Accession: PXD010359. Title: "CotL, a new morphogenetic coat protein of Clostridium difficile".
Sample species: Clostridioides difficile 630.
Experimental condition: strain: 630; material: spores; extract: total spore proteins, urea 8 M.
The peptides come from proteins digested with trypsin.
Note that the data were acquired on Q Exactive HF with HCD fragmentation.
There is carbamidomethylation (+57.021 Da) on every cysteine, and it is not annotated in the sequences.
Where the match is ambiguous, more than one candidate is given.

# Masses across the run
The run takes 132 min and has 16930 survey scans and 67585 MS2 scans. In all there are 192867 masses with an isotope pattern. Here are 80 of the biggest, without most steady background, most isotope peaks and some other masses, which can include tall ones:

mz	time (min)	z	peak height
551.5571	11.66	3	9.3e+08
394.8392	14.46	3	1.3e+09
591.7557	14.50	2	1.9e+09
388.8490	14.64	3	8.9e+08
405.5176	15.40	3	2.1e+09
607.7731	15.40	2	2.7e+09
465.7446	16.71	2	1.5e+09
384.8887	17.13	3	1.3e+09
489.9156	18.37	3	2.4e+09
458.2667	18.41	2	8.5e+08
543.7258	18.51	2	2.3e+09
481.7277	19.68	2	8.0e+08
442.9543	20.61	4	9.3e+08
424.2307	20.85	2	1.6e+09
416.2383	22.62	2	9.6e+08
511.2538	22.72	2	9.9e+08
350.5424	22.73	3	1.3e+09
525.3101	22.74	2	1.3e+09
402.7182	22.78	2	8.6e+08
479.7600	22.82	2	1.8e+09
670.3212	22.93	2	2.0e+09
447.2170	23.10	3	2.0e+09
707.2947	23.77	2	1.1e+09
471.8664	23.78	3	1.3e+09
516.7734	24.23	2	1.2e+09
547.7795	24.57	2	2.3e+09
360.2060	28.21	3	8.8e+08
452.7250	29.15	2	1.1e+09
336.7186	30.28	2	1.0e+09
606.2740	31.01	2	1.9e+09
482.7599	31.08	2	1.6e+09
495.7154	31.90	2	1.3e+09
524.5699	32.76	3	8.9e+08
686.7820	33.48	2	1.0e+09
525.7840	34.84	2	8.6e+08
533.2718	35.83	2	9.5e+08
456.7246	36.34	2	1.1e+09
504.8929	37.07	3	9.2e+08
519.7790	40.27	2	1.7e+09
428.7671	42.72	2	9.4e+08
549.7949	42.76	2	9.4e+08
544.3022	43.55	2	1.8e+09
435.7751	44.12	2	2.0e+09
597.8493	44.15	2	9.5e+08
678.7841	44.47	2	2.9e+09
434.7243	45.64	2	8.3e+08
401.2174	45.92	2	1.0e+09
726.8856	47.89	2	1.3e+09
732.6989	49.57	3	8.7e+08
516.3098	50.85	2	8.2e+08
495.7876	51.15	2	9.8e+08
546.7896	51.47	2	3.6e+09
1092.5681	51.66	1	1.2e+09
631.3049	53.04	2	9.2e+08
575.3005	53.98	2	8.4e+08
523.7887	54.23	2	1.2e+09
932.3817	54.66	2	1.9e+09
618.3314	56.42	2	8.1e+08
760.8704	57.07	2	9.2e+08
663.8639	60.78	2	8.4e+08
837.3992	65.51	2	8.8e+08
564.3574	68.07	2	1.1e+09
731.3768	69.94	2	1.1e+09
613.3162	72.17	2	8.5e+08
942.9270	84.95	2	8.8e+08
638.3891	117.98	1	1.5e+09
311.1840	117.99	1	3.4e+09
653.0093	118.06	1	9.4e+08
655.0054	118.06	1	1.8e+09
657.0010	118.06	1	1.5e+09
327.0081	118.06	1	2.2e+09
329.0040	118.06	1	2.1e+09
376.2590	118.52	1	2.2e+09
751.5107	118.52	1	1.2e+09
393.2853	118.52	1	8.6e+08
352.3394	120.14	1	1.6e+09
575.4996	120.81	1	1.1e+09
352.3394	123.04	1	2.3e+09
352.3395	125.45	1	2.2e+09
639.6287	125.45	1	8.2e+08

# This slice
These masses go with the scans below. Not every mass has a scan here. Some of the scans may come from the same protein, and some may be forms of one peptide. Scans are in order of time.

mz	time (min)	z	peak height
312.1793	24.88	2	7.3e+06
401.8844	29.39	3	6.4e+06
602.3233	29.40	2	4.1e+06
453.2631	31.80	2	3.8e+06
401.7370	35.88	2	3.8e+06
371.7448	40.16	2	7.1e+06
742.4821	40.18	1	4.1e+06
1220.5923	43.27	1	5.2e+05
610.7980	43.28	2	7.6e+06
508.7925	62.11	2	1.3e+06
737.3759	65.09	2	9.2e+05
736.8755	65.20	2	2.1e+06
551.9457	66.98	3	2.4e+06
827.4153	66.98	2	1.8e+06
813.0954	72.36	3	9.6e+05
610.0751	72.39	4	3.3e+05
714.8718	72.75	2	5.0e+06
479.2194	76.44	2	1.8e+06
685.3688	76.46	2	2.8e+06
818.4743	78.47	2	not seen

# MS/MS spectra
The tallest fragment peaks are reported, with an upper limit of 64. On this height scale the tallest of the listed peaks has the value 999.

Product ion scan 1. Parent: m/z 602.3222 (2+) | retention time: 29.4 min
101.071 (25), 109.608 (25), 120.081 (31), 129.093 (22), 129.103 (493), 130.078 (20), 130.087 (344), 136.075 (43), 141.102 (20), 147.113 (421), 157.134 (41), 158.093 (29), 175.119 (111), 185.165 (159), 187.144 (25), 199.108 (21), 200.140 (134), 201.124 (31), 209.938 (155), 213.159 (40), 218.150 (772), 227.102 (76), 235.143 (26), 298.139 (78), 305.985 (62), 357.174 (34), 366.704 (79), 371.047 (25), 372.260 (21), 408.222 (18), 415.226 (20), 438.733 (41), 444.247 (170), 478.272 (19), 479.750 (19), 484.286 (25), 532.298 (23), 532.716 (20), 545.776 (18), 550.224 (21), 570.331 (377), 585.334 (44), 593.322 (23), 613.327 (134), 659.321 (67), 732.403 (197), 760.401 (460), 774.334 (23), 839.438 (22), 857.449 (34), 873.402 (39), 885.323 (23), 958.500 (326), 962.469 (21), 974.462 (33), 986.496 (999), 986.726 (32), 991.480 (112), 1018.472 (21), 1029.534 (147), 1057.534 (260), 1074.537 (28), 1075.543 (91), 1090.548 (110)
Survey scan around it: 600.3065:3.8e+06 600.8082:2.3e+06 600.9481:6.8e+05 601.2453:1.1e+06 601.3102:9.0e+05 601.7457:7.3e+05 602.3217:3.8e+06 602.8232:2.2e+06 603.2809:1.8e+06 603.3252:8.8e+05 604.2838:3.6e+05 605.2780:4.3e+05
Assigned peaks: y1 +K 147.113, y2 +A 218.150, y4 +PE 444.247, y7^2 +REF 438.733, y8 +D 991.480, y9 +V 1090.548, y9^2 545.776, b2 +IV 213.159, b4 +DR 484.286, b5 +E 613.327, b6 +F 760.401, b7 +P 857.449, b8 +E 986.496, b9 +A 1057.534, y1-18 129.103, y1-17 130.087, y2-18 200.140, y2-17 201.124, y8-17 974.462, b7-18 839.438, a2 185.165, a5 585.334, a6 732.403, a8 958.500, a9 1029.534, prec-18^2 593.322, PE-28 internal 199.108, PE internal 227.102, PEA internal 298.139, imm(F) 120.081
Possible identities: {"IVDREFPEAK": "99%"}
Source protein: Signal recognition particle receptor FtsY (ftsY, Q18BB1)

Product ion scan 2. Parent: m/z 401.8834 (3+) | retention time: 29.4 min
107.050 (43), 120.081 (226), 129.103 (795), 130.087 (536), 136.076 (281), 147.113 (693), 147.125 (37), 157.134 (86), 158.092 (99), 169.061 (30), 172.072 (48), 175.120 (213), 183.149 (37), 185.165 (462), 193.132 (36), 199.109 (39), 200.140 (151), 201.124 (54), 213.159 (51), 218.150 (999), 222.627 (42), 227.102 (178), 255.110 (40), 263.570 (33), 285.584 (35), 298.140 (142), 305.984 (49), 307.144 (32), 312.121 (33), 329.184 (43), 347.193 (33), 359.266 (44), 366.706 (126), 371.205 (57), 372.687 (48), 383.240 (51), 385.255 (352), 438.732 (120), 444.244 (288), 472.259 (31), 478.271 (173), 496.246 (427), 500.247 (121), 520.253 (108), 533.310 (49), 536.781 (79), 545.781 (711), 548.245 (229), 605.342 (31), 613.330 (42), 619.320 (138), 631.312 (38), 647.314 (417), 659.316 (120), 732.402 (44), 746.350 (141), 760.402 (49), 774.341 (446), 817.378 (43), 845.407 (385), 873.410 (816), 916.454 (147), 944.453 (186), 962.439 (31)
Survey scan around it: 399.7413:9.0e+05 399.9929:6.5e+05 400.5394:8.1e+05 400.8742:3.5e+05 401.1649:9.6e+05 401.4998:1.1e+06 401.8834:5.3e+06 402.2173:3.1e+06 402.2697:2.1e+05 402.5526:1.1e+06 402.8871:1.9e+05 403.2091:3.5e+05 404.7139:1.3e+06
Same neutral mass as scan 1, at another charge and at about the same time. Shared peaks include scan 1's b2, b5, b6, y1, y2, y4, y7^2 and y9^2.
Assigned peaks: y1 +K 147.113, y2 +A 218.150, y3 +E 347.193, y4 +P 444.244, y4^2 222.627, y7^2 +REF 438.732, y8^2 +D 496.246, y9^2 +V 545.781, b2 +IV 213.159, b5 +DRE 613.330, b6 +F 760.402, y1-18 129.103, y1-17 130.087, y2-18 200.140, y2-17 201.124, y3-18 329.184, a2 185.165, a6 732.402, PE-28 internal 199.109, PE internal 227.102, PEA internal 298.140, VDR internal 371.205, VDRE internal 500.247, DREF internal 548.245, imm(F) 120.081
Possible identities: {"IVDREFPEAK": "99%"}
Source protein: Signal recognition particle receptor FtsY (ftsY, Q18BB1)

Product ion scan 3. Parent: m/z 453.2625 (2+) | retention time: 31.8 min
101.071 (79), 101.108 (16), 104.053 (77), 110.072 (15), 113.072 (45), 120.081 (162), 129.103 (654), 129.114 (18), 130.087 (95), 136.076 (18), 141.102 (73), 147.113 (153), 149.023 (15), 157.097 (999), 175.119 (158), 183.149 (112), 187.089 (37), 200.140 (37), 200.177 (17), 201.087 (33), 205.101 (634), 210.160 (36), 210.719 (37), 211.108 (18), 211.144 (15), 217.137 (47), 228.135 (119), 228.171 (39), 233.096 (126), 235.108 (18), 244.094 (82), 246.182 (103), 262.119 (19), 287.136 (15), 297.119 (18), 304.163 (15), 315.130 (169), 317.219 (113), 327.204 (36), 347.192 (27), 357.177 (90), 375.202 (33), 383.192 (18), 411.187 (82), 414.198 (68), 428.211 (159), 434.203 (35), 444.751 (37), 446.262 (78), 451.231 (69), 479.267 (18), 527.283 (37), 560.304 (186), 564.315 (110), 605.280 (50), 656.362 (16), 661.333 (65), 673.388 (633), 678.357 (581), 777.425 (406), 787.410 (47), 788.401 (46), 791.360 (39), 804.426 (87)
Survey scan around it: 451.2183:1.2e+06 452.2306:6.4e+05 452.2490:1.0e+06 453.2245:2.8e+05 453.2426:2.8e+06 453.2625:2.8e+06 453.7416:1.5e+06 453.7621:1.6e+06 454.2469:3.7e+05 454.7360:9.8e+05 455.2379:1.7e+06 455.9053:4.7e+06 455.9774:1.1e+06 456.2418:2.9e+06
Assigned peaks: y1 +R 175.119, y2 +E 304.163, y3 +F 451.231, y4 +L 564.315, y5 +N 678.357, y6 +V 777.425, b2 +KV 228.171, y2-17 287.136, y3-17 434.203, y5-17 661.333, b2-18 210.160, b2-17 211.144, a1 101.108, a2 200.177, prec-17^2 444.751, VNL internal 327.204, NLF internal 375.202, imm(F) 120.081, imm(R) 129.114
Possible identities: {"KVNLFER": "99%"}
Source protein: Signal recognition particle receptor FtsY (ftsY, Q18BB1)

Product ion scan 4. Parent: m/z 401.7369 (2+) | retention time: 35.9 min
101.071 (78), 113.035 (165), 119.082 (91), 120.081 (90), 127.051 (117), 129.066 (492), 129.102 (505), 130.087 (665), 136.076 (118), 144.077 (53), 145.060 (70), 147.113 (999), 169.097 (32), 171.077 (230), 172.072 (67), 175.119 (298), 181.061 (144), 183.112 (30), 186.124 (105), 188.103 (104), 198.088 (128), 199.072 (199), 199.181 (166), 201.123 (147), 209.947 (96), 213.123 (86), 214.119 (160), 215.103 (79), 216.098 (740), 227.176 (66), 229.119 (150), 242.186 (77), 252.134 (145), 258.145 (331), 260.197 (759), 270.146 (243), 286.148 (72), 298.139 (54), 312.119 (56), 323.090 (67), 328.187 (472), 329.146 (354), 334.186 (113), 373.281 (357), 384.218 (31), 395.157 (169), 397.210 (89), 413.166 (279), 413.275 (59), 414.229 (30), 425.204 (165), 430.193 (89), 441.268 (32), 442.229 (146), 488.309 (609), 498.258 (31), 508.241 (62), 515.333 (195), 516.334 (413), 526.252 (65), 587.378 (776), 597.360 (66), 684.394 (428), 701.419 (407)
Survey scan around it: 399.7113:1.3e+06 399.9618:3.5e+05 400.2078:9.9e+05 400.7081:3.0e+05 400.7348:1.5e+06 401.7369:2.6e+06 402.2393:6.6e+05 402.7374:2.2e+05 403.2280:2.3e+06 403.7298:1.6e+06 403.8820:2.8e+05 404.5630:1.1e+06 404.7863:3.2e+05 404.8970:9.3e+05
Assigned peaks: y1 +K 147.113, y2 +I 260.197, y3 +I 373.281, y4 +D 488.309, y5 +V 587.378, y6 +N 701.419, b2 +TN 216.098, b4 +VD 430.193, y1-18 129.102, y1-17 130.087, y2-18 242.186, y6-17 684.394, b2-18 198.088, b2-17 199.072, b3-17 298.139, b4-17 413.166, b5-17 526.252, a2 188.103, NV-28 internal 186.124, II-28 internal 199.181, DI-28 internal 201.123, NV internal 214.119, VD internal 215.103, II internal 227.176, DI internal 229.119, VDI internal 328.187, NVD internal 329.146, VDII internal 441.268, NVDI internal 442.229
Possible identities: {"TNVDIIK": "70%", "TNVDLIK": "30%"}
Source protein: Signal recognition particle receptor FtsY (ftsY, Q18BB1)

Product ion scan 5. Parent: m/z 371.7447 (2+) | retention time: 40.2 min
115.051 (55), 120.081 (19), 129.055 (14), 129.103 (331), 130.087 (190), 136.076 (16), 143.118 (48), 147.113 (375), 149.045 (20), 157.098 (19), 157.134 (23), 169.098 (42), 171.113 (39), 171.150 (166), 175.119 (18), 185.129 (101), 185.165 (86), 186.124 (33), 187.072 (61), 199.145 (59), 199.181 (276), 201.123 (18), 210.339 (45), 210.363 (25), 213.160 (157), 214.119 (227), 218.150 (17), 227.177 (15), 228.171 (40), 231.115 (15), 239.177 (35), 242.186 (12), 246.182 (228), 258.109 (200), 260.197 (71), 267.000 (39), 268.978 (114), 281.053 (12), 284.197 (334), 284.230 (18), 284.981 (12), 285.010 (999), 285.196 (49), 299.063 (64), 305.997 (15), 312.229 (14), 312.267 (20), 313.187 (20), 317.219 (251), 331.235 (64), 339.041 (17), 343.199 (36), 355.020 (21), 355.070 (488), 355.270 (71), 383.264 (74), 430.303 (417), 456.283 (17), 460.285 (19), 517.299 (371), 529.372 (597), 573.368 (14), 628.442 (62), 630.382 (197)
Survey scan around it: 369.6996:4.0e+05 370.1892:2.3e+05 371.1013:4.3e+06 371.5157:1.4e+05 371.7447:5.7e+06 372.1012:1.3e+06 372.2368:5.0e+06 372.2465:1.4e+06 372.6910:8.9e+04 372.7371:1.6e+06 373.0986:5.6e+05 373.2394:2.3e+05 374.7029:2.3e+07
Assigned peaks: y1 +K 147.113, y2 +V 246.182, y3 +A 317.219, y4 +L 430.303, y5 +V 529.372, y6 +V 628.442, b2 +GG 115.051, b3 +V 214.119, b4 +V 313.187, y1-18 129.103, y1-17 130.087, y2-18 228.171, a3 186.124, VVL internal 312.229, VVLA internal 383.264
Possible identities: {"GGVVLAVK": "99%"}
Source protein: Signal recognition particle receptor FtsY (ftsY, Q18BB1)
Likely interfering peptide: LLGEALK/2 at m/z 372.24, with b2 227.177, y2 260.197, b3 284.197, y3 331.235, y5 517.299, y6 630.382

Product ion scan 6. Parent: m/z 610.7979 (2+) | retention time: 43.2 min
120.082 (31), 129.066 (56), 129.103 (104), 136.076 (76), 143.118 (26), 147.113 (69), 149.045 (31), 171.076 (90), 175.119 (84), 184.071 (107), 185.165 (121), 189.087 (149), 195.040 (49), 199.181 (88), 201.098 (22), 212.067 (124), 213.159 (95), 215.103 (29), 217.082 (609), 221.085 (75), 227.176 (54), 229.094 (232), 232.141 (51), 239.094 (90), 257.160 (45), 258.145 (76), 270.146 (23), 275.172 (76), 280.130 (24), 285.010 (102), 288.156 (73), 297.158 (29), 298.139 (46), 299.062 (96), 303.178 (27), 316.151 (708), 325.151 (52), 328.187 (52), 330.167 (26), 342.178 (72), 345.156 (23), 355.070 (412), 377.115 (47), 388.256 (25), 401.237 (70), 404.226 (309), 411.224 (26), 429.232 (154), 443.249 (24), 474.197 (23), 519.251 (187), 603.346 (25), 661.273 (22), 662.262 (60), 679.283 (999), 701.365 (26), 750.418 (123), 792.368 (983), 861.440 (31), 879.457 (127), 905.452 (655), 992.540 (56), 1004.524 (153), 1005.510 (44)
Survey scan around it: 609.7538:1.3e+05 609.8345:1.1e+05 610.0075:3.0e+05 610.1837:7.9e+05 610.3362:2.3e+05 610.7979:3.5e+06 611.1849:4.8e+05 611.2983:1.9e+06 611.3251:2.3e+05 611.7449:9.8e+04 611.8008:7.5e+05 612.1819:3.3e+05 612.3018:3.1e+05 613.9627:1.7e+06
Assigned peaks: y1 +R 175.119, y2 +G 232.141, y3 +A 303.178, y4 +T 404.226, y5 +D 519.251, y6 +C 679.283, y7 +I 792.368, y8 +L 905.452, y9 +V 1004.524, b2 +TD 217.082, b3 +V 316.151, b4 +L 429.232, y6-18 661.273, y6-17 662.262, b3-18 298.139, b4-18 411.224, a2 189.087, a3 288.156, a4 401.237, AG internal 129.066, VL-28 internal 185.165, LI-28 internal 199.181, VL internal 213.159, DV internal 215.103, LI internal 227.176, DVL internal 328.187, CDT internal 377.115
Possible identities: {"TDVLICDTAGR": "99%"}
Source protein: Signal recognition particle receptor FtsY (ftsY, Q18BB1)

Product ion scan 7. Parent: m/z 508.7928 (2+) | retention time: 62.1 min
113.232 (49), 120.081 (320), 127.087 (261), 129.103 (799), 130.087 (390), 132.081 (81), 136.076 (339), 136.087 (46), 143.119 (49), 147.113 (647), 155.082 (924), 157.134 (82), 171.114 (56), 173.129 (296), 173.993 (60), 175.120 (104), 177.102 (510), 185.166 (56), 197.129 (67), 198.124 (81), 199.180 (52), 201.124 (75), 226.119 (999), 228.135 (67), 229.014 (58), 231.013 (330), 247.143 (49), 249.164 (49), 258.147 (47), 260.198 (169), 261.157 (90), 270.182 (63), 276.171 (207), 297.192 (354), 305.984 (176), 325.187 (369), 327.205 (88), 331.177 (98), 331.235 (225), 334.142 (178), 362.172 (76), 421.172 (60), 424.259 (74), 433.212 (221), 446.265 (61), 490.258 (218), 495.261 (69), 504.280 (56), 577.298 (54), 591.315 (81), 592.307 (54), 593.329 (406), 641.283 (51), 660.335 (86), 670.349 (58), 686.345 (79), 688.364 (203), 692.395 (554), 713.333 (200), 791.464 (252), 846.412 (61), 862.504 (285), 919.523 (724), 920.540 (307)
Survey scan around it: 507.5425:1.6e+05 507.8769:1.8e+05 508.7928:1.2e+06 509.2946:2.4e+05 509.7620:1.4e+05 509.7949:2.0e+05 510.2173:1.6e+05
Assigned peaks: y1 +K 147.113, y2 +I 260.198, y3 +A 331.235, y4 +D 446.265, y5 +F 593.329, y6 +V 692.395, y7 +V 791.464, y8 +A 862.504, y9 +G 919.523, b2 +PG 155.082, b3 +A 226.119, b4 +V 325.187, b5 +V 424.259, b7 +FD 686.345, y1-18 129.103, y1-17 130.087, a2 127.087, a3 198.124, a4 297.192, AV-28 internal 143.119, AV internal 171.114, GAV internal 228.135, VF internal 247.143, AVV internal 270.182, GAVV internal 327.205, FDA internal 334.142, VFD internal 362.172, VFDA internal 433.212, imm(F) 120.081
Possible identities: {"PGAVVFDAIK": "99%"}
Source protein: Signal recognition particle receptor FtsY (ftsY, Q18BB1)

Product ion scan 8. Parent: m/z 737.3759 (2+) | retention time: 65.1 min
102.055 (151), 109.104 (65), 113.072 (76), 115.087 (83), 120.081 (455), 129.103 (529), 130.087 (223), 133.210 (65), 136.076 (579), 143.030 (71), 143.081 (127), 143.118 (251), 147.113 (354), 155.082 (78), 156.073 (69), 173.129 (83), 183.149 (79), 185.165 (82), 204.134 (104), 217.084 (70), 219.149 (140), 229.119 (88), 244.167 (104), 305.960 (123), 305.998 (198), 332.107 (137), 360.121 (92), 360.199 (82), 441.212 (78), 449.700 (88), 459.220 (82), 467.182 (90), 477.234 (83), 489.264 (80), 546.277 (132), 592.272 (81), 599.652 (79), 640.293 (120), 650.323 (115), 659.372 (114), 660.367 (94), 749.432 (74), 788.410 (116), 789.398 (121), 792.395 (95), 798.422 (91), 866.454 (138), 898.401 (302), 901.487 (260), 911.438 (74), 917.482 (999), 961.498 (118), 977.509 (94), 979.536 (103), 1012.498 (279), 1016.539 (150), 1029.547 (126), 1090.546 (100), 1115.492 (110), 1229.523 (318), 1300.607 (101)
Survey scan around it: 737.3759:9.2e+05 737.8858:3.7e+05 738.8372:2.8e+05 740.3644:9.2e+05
Assigned peaks: y3 +ANR 360.199, y4 +W 546.277, y6 +EI 788.410, y7 +L 901.487, y8 +Q 1029.547, b2 +AA 143.081, a2 115.087, imm(E) 102.055
Possible identities: {"AAATEQLEIWANR picked at isotope +1": "90%"}
Source protein: Signal recognition particle receptor FtsY (ftsY, Q18BB1)

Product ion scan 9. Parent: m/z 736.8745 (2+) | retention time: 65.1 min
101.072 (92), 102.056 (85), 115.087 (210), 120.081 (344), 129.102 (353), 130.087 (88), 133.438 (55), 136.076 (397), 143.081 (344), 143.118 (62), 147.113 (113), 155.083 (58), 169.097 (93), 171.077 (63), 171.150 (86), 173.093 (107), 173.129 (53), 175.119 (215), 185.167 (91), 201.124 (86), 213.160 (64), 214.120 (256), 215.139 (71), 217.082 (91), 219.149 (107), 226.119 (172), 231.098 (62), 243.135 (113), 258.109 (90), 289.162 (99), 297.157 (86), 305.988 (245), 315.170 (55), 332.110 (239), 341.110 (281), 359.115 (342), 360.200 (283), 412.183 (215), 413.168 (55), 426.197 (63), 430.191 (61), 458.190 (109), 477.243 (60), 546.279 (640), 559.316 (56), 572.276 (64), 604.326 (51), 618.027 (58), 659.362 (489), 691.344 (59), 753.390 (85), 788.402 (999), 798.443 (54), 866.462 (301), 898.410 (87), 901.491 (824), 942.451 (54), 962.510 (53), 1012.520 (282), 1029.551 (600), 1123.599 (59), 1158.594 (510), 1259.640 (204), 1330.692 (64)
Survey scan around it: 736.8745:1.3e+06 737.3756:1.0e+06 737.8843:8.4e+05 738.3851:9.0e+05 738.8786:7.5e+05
Assigned peaks: y1 +R 175.119, y2 +N 289.162, y3 +A 360.200, y4 +W 546.279, y5 +I 659.362, y6 +E 788.402, y7 +L 901.491, y8 +Q 1029.551, y9 +E 1158.594, y10 +T 1259.640, y11 +A 1330.692, b2 +AA 143.081, b3 +A 214.120, b4 +T 315.170, b6 +EQ 572.276, y8-17 1012.520, b4-18 297.157, b5-18 426.197, a2 115.087, AT-18 internal 155.083, AT internal 173.093, LE-28 internal 215.139, TE internal 231.098, LE internal 243.135, EQ internal 258.109, ATEQ internal 430.191, imm(Q) 101.072, imm(E) 102.056
Possible identities: {"AAATEQLEIWANR": "90%"}
Source protein: Signal recognition particle receptor FtsY (ftsY, Q18BB1)

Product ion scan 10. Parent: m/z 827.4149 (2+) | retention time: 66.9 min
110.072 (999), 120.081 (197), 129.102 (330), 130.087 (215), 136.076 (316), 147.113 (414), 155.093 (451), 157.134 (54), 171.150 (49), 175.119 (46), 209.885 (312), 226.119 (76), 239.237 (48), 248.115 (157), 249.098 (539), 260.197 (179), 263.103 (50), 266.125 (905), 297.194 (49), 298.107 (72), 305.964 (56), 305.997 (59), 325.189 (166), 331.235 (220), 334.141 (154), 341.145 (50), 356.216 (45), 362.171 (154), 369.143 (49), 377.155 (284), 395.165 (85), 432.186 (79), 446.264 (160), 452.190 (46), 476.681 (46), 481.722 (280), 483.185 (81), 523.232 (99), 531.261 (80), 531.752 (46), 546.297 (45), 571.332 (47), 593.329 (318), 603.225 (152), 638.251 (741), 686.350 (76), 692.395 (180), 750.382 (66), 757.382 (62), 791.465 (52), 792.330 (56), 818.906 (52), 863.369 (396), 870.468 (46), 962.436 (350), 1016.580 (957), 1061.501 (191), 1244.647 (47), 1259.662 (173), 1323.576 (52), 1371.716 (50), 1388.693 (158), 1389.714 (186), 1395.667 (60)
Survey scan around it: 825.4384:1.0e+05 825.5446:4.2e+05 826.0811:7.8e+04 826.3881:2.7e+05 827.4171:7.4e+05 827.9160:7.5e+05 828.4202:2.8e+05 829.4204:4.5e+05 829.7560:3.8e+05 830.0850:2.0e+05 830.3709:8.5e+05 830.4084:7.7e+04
Against scan 7, this peptide measures about 637.24 Da heavier. The peaks in common include scan 7's y1, y2, y3, y4, y5, y6 and y7. Moved by the same mass: scan 7's b2 to 792.330 (b8 here), b3 to 863.369 (b9 here), b4 to 962.436 (b10 here), b5 to 1061.501 (b11 here).
Assigned peaks: y1 +K 147.113, y2 +I 260.197, y3 +A 331.235, y4 +D 446.264, y5 +F 593.329, y6 +V 692.395, y7 +V 791.465, y10 +PGA 1016.580, y13 +GAD 1259.662, y14 +E 1388.693, b2 +HQ 266.125, b3 +E 395.165, b4 +G 452.190, b5 +A 523.232, b6 +D 638.251, b8 +PG 792.330, b9 +A 863.369, b9^2 432.186, b10 +V 962.436, b10^2 481.722, b11 +V 1061.501, b11^2 531.261, y1-18 129.102, y1-17 130.087, y14-17^2 686.350, y15-17^2 750.382, b2-18 248.115, b2-17 249.098, b3-18 377.155, prec-17^2 818.906, PGA internal 226.119, FD internal 263.103, PGAV internal 325.189, FDA internal 334.141, GADP internal 341.145, VFD internal 362.171, imm(H) 110.072, imm(F) 120.081
Possible identities: {"HQEGADPGAVVFDAIK": "99%"}
Source protein: Signal recognition particle receptor FtsY (ftsY, Q18BB1)

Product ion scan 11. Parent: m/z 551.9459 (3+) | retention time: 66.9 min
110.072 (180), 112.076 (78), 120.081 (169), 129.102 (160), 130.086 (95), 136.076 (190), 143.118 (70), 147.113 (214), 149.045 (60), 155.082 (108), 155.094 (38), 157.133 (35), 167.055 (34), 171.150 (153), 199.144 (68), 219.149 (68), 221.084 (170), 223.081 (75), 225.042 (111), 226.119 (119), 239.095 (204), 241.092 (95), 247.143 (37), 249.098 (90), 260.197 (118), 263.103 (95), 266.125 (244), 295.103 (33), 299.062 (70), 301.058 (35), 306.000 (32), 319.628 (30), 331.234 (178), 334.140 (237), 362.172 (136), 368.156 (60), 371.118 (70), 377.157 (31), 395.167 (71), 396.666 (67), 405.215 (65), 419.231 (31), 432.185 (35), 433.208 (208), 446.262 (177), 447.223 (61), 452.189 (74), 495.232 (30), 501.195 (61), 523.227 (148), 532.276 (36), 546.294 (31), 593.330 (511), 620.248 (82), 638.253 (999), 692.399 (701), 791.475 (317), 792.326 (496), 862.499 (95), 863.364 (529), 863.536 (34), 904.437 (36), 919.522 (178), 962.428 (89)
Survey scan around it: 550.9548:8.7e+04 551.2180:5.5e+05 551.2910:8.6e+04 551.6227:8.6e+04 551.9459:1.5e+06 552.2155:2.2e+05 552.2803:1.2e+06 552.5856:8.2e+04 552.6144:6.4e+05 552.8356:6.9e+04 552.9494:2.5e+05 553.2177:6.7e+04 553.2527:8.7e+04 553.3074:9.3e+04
Same neutral mass as scan 10, at another charge and at about the same time. The peaks in common include scan 10's b10, y1, y2, y3, y4, y5, y6 and y7.
Assigned peaks: y1 +K 147.113, y2 +I 260.197, y3 +A 331.234, y4 +D 446.262, y5 +F 593.330, y6 +V 692.399, y7 +V 791.475, y8 +A 862.499, y9 +G 919.522, b2 +HQ 266.125, b3 +E 395.167, b4 +G 452.189, b5 +A 523.227, b6 +D 638.253, b6^2 319.628, b7^2 +P 368.156, b8 +G 792.326, b8^2 396.666, b9 +A 863.364, b9^2 432.185, b10 +V 962.428, y1-18 129.102, y1-17 130.086, b2-17 249.098, b3-18 377.157, b6-18 620.248, a5 495.232, PG internal 155.082, VV-28 internal 171.150, VV internal 199.144, VF-28 internal 219.149, PGA internal 226.119, VF internal 247.143, FD internal 263.103, FDA internal 334.140, VFD internal 362.172, VFDA internal 433.208, FDAI internal 447.223, imm(H) 110.072, imm(F) 120.081
Possible identities: {"HQEGADPGAVVFDAIK": "99%"}
Source protein: Signal recognition particle receptor FtsY (ftsY, Q18BB1)

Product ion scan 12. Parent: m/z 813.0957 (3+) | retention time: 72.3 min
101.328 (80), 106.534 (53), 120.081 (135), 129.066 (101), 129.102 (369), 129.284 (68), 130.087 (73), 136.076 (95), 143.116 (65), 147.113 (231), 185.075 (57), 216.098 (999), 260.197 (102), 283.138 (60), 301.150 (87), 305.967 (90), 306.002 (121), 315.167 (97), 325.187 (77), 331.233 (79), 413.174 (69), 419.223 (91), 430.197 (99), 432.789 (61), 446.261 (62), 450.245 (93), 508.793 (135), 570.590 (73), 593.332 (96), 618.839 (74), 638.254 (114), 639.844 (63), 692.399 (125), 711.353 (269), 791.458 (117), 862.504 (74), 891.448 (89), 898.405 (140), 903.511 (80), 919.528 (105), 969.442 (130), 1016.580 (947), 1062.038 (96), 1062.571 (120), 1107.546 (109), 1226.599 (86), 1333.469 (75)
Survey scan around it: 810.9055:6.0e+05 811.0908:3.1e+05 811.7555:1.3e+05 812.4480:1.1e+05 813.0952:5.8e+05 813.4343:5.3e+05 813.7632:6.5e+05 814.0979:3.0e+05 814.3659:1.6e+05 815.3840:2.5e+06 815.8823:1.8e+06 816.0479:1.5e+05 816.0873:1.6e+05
Compared with scan 11, this peptide measures about 783.45 Da heavier. Shared peaks include scan 11's y1, y2, y3, y4, y5, y6, y8 and y9. Moved by the same mass, divided by the ion's charge: scan 11's b6^2 to 711.353 (b13^2 here).
Assigned peaks: y1 +K 147.113, y2 +I 260.197, y3 +A 331.233, y4 +D 446.261, y5 +F 593.332, y6 +V 692.399, y8 +AV 862.504, y9 +G 919.528, y10 +P 1016.580, y10^2 508.793, b2 +TN 216.098, b3 +V 315.167, b4 +D 430.197, b13^2 711.353, y1-18 129.102, y1-17 130.087, b8-18 903.511, GA internal 129.066, PGAV internal 325.187, imm(F) 120.081
Possible identities: {"TNVDIIKHQEGADPGAVVFDAIK": "99%"}
Source protein: Signal recognition particle receptor FtsY (ftsY, Q18BB1)

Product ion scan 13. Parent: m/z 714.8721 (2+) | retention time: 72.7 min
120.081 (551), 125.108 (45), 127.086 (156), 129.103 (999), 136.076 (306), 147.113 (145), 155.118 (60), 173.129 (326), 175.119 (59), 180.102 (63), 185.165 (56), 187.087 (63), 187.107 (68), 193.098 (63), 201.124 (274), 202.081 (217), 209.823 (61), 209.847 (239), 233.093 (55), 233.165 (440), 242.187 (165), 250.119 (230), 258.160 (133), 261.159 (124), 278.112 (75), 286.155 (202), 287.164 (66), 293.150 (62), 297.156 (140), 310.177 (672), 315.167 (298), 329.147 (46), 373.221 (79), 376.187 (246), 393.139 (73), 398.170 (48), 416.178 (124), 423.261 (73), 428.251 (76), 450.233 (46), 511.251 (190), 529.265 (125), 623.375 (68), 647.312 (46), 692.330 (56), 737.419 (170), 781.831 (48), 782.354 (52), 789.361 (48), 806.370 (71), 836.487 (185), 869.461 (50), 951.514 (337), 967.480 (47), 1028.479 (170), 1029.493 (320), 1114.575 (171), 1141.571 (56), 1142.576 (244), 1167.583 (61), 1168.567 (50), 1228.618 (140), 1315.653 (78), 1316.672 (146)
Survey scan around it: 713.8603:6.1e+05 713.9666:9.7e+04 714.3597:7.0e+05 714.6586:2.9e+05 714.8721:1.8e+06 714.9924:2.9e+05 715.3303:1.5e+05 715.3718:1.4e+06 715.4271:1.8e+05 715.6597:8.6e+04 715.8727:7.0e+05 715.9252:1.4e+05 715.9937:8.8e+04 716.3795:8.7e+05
Assigned peaks: y2 +KY 310.177, y3 +I 423.261, y5 +SL 623.375, y6 +N 737.419, y7 +V 836.487, y8 +D 951.514, y9 +Y 1114.575, y10 +N 1228.618, y11 +S 1315.653, b2 +LS 201.124, b3 +N 315.167, b6 +YDV 692.330, b7 +N 806.370, y2-17 293.150, b3-18 297.156, a2 173.129, DVN internal 329.147, NYD internal 393.139, DVNS internal 416.178, NSLI internal 428.251, imm(Y) 136.076
Possible identities: {"LSNYDVNSLIKY": "99%"}
Source protein: Adenine phosphoribosyltransferase (apt, Q183I0)

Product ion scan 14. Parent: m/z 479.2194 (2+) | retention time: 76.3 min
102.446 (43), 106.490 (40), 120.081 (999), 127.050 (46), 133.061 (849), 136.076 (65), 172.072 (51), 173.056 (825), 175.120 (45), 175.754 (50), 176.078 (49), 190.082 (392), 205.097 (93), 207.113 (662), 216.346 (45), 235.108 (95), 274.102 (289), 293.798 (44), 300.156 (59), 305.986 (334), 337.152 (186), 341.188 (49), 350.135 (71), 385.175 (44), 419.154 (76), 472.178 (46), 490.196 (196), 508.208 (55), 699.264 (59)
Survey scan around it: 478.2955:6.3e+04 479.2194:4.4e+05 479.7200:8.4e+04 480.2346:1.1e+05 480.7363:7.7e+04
Assigned peaks: y1 +N 133.061, y2 +G 190.082, y3 +F 337.152, b2 +SF 235.108, b5 +SDA 508.208, y2-18 172.072, y2-17 173.056, b4-18 419.154, b5-18 490.196, a2 207.113, FG internal 205.097, SDA internal 274.102, DAL internal 300.156, FSD internal 350.135, imm(F) 120.081
Possible identities: {"SFSDALFGN": "98%"}
Source protein: Signal recognition particle receptor FtsY (ftsY, Q18BB1)

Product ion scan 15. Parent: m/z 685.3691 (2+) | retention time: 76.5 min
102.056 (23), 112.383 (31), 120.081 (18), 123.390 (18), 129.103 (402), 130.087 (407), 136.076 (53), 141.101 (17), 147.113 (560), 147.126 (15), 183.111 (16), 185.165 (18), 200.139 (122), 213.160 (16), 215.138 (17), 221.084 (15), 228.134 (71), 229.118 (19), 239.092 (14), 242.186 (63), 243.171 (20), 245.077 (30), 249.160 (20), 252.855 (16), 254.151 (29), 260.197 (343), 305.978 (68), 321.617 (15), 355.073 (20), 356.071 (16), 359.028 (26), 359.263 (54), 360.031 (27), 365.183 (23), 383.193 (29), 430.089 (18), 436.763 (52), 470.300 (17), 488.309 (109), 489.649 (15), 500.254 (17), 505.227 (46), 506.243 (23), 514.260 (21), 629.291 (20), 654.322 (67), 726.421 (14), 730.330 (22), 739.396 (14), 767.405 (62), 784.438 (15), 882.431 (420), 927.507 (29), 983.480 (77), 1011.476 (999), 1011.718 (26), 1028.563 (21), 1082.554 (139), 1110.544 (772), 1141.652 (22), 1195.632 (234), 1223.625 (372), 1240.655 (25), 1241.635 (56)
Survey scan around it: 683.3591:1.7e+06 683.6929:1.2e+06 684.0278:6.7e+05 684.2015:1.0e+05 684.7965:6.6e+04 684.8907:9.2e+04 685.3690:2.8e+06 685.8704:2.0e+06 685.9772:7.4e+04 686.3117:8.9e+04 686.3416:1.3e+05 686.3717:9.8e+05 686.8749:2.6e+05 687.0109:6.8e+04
Assigned peaks: y1 +K 147.113, y2 +L 260.197, y3 +V 359.263, y4 +E 488.309, y7^2 +RID 436.763, b4 383.193, b6 +DR 654.322, b7 +I 767.405, b8 +D 882.431, b9 +E 1011.476, b9^2 506.243, b10 +V 1110.544, b11 +L 1223.625, y1-18 129.103, y1-17 130.087, y2-18 242.186, y2-17 243.171, y4-18 470.300, b4-18 365.183, a3 254.151, a9 983.480, a10 1082.554, a11 1195.632, VL-28 internal 185.165, VL internal 213.160, IT internal 215.138, ID internal 229.118, DE internal 245.077, RIDE internal 514.260, imm(E) 102.056
Possible identities: {"[Gln->pyro-Glu]-QGITDRIDEVLK": "99%"}
Source protein: Signal recognition particle receptor FtsY (ftsY, Q18BB1)

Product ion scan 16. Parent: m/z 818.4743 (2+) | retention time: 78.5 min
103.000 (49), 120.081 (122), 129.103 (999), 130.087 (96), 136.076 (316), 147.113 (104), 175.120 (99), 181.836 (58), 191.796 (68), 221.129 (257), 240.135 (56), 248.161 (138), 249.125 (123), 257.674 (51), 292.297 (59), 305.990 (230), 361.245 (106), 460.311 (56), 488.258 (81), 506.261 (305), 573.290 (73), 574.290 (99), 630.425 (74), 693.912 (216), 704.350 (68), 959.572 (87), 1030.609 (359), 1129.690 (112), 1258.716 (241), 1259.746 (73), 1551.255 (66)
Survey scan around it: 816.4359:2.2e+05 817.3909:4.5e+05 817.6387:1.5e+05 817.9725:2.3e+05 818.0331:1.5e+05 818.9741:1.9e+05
Assigned peaks: y1 +K 147.113, y2 +T 248.161, y3 +L 361.245, y4 +V 460.311, y6 +GI 630.425, y9 +DIT 959.572, y10 +A 1030.609, y11 +V 1129.690, y12 +E 1258.716, y13^2 +K 693.912, b2 +TF 249.125, b4 +KE 506.261, y1-18 129.103, y1-17 130.087, b4-18 488.258, a2 221.129, imm(F) 120.081
Possible identities: {"TFKEVADITGIVLTK picked at isotope +1": "99%"}
Source protein: Signal recognition particle receptor FtsY (ftsY, Q18BB1)

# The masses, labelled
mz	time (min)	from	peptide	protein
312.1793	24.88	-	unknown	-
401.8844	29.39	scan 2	IVDREFPEAK	ftsY
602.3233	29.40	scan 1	IVDREFPEAK	ftsY
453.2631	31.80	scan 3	KVNLFER	ftsY
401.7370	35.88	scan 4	TNVDIIK (I or L uncertain)	ftsY
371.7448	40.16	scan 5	GGVVLAVK	ftsY
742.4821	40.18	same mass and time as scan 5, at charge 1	GGVVLAVK	ftsY
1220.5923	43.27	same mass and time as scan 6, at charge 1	TDVLICDTAGR	ftsY
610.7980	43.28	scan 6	TDVLICDTAGR	ftsY
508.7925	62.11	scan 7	PGAVVFDAIK	ftsY
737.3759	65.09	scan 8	AAATEQLEIWANR picked at isotope +1	ftsY
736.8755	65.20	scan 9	AAATEQLEIWANR	ftsY
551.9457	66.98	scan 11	HQEGADPGAVVFDAIK	ftsY
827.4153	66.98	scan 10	HQEGADPGAVVFDAIK	ftsY
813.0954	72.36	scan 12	TNVDIIKHQEGADPGAVVFDAIK	ftsY
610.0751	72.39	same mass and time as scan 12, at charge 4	TNVDIIKHQEGADPGAVVFDAIK	ftsY
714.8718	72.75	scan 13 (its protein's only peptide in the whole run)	LSNYDVNSLIKY	apt (rests on one peptide)
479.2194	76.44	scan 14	SFSDALFGN	ftsY
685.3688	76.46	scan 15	[Gln->pyro-Glu]-QGITDRIDEVLK	ftsY
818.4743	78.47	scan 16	TFKEVADITGIVLTK picked at isotope +1	ftsY

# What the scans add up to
- Scans 1, 2, 3, 4, 5, 6, 7, 8, 9, 10, 11, 12, 14, 15 and 16: 12 peptides of Signal recognition particle receptor FtsY (ftsY, Q18BB1). These scans cover residues 123-129, 139-150, 265-300, 307-317, 334-343, 364-378, 385-392 and 418-426 of its 426 residues.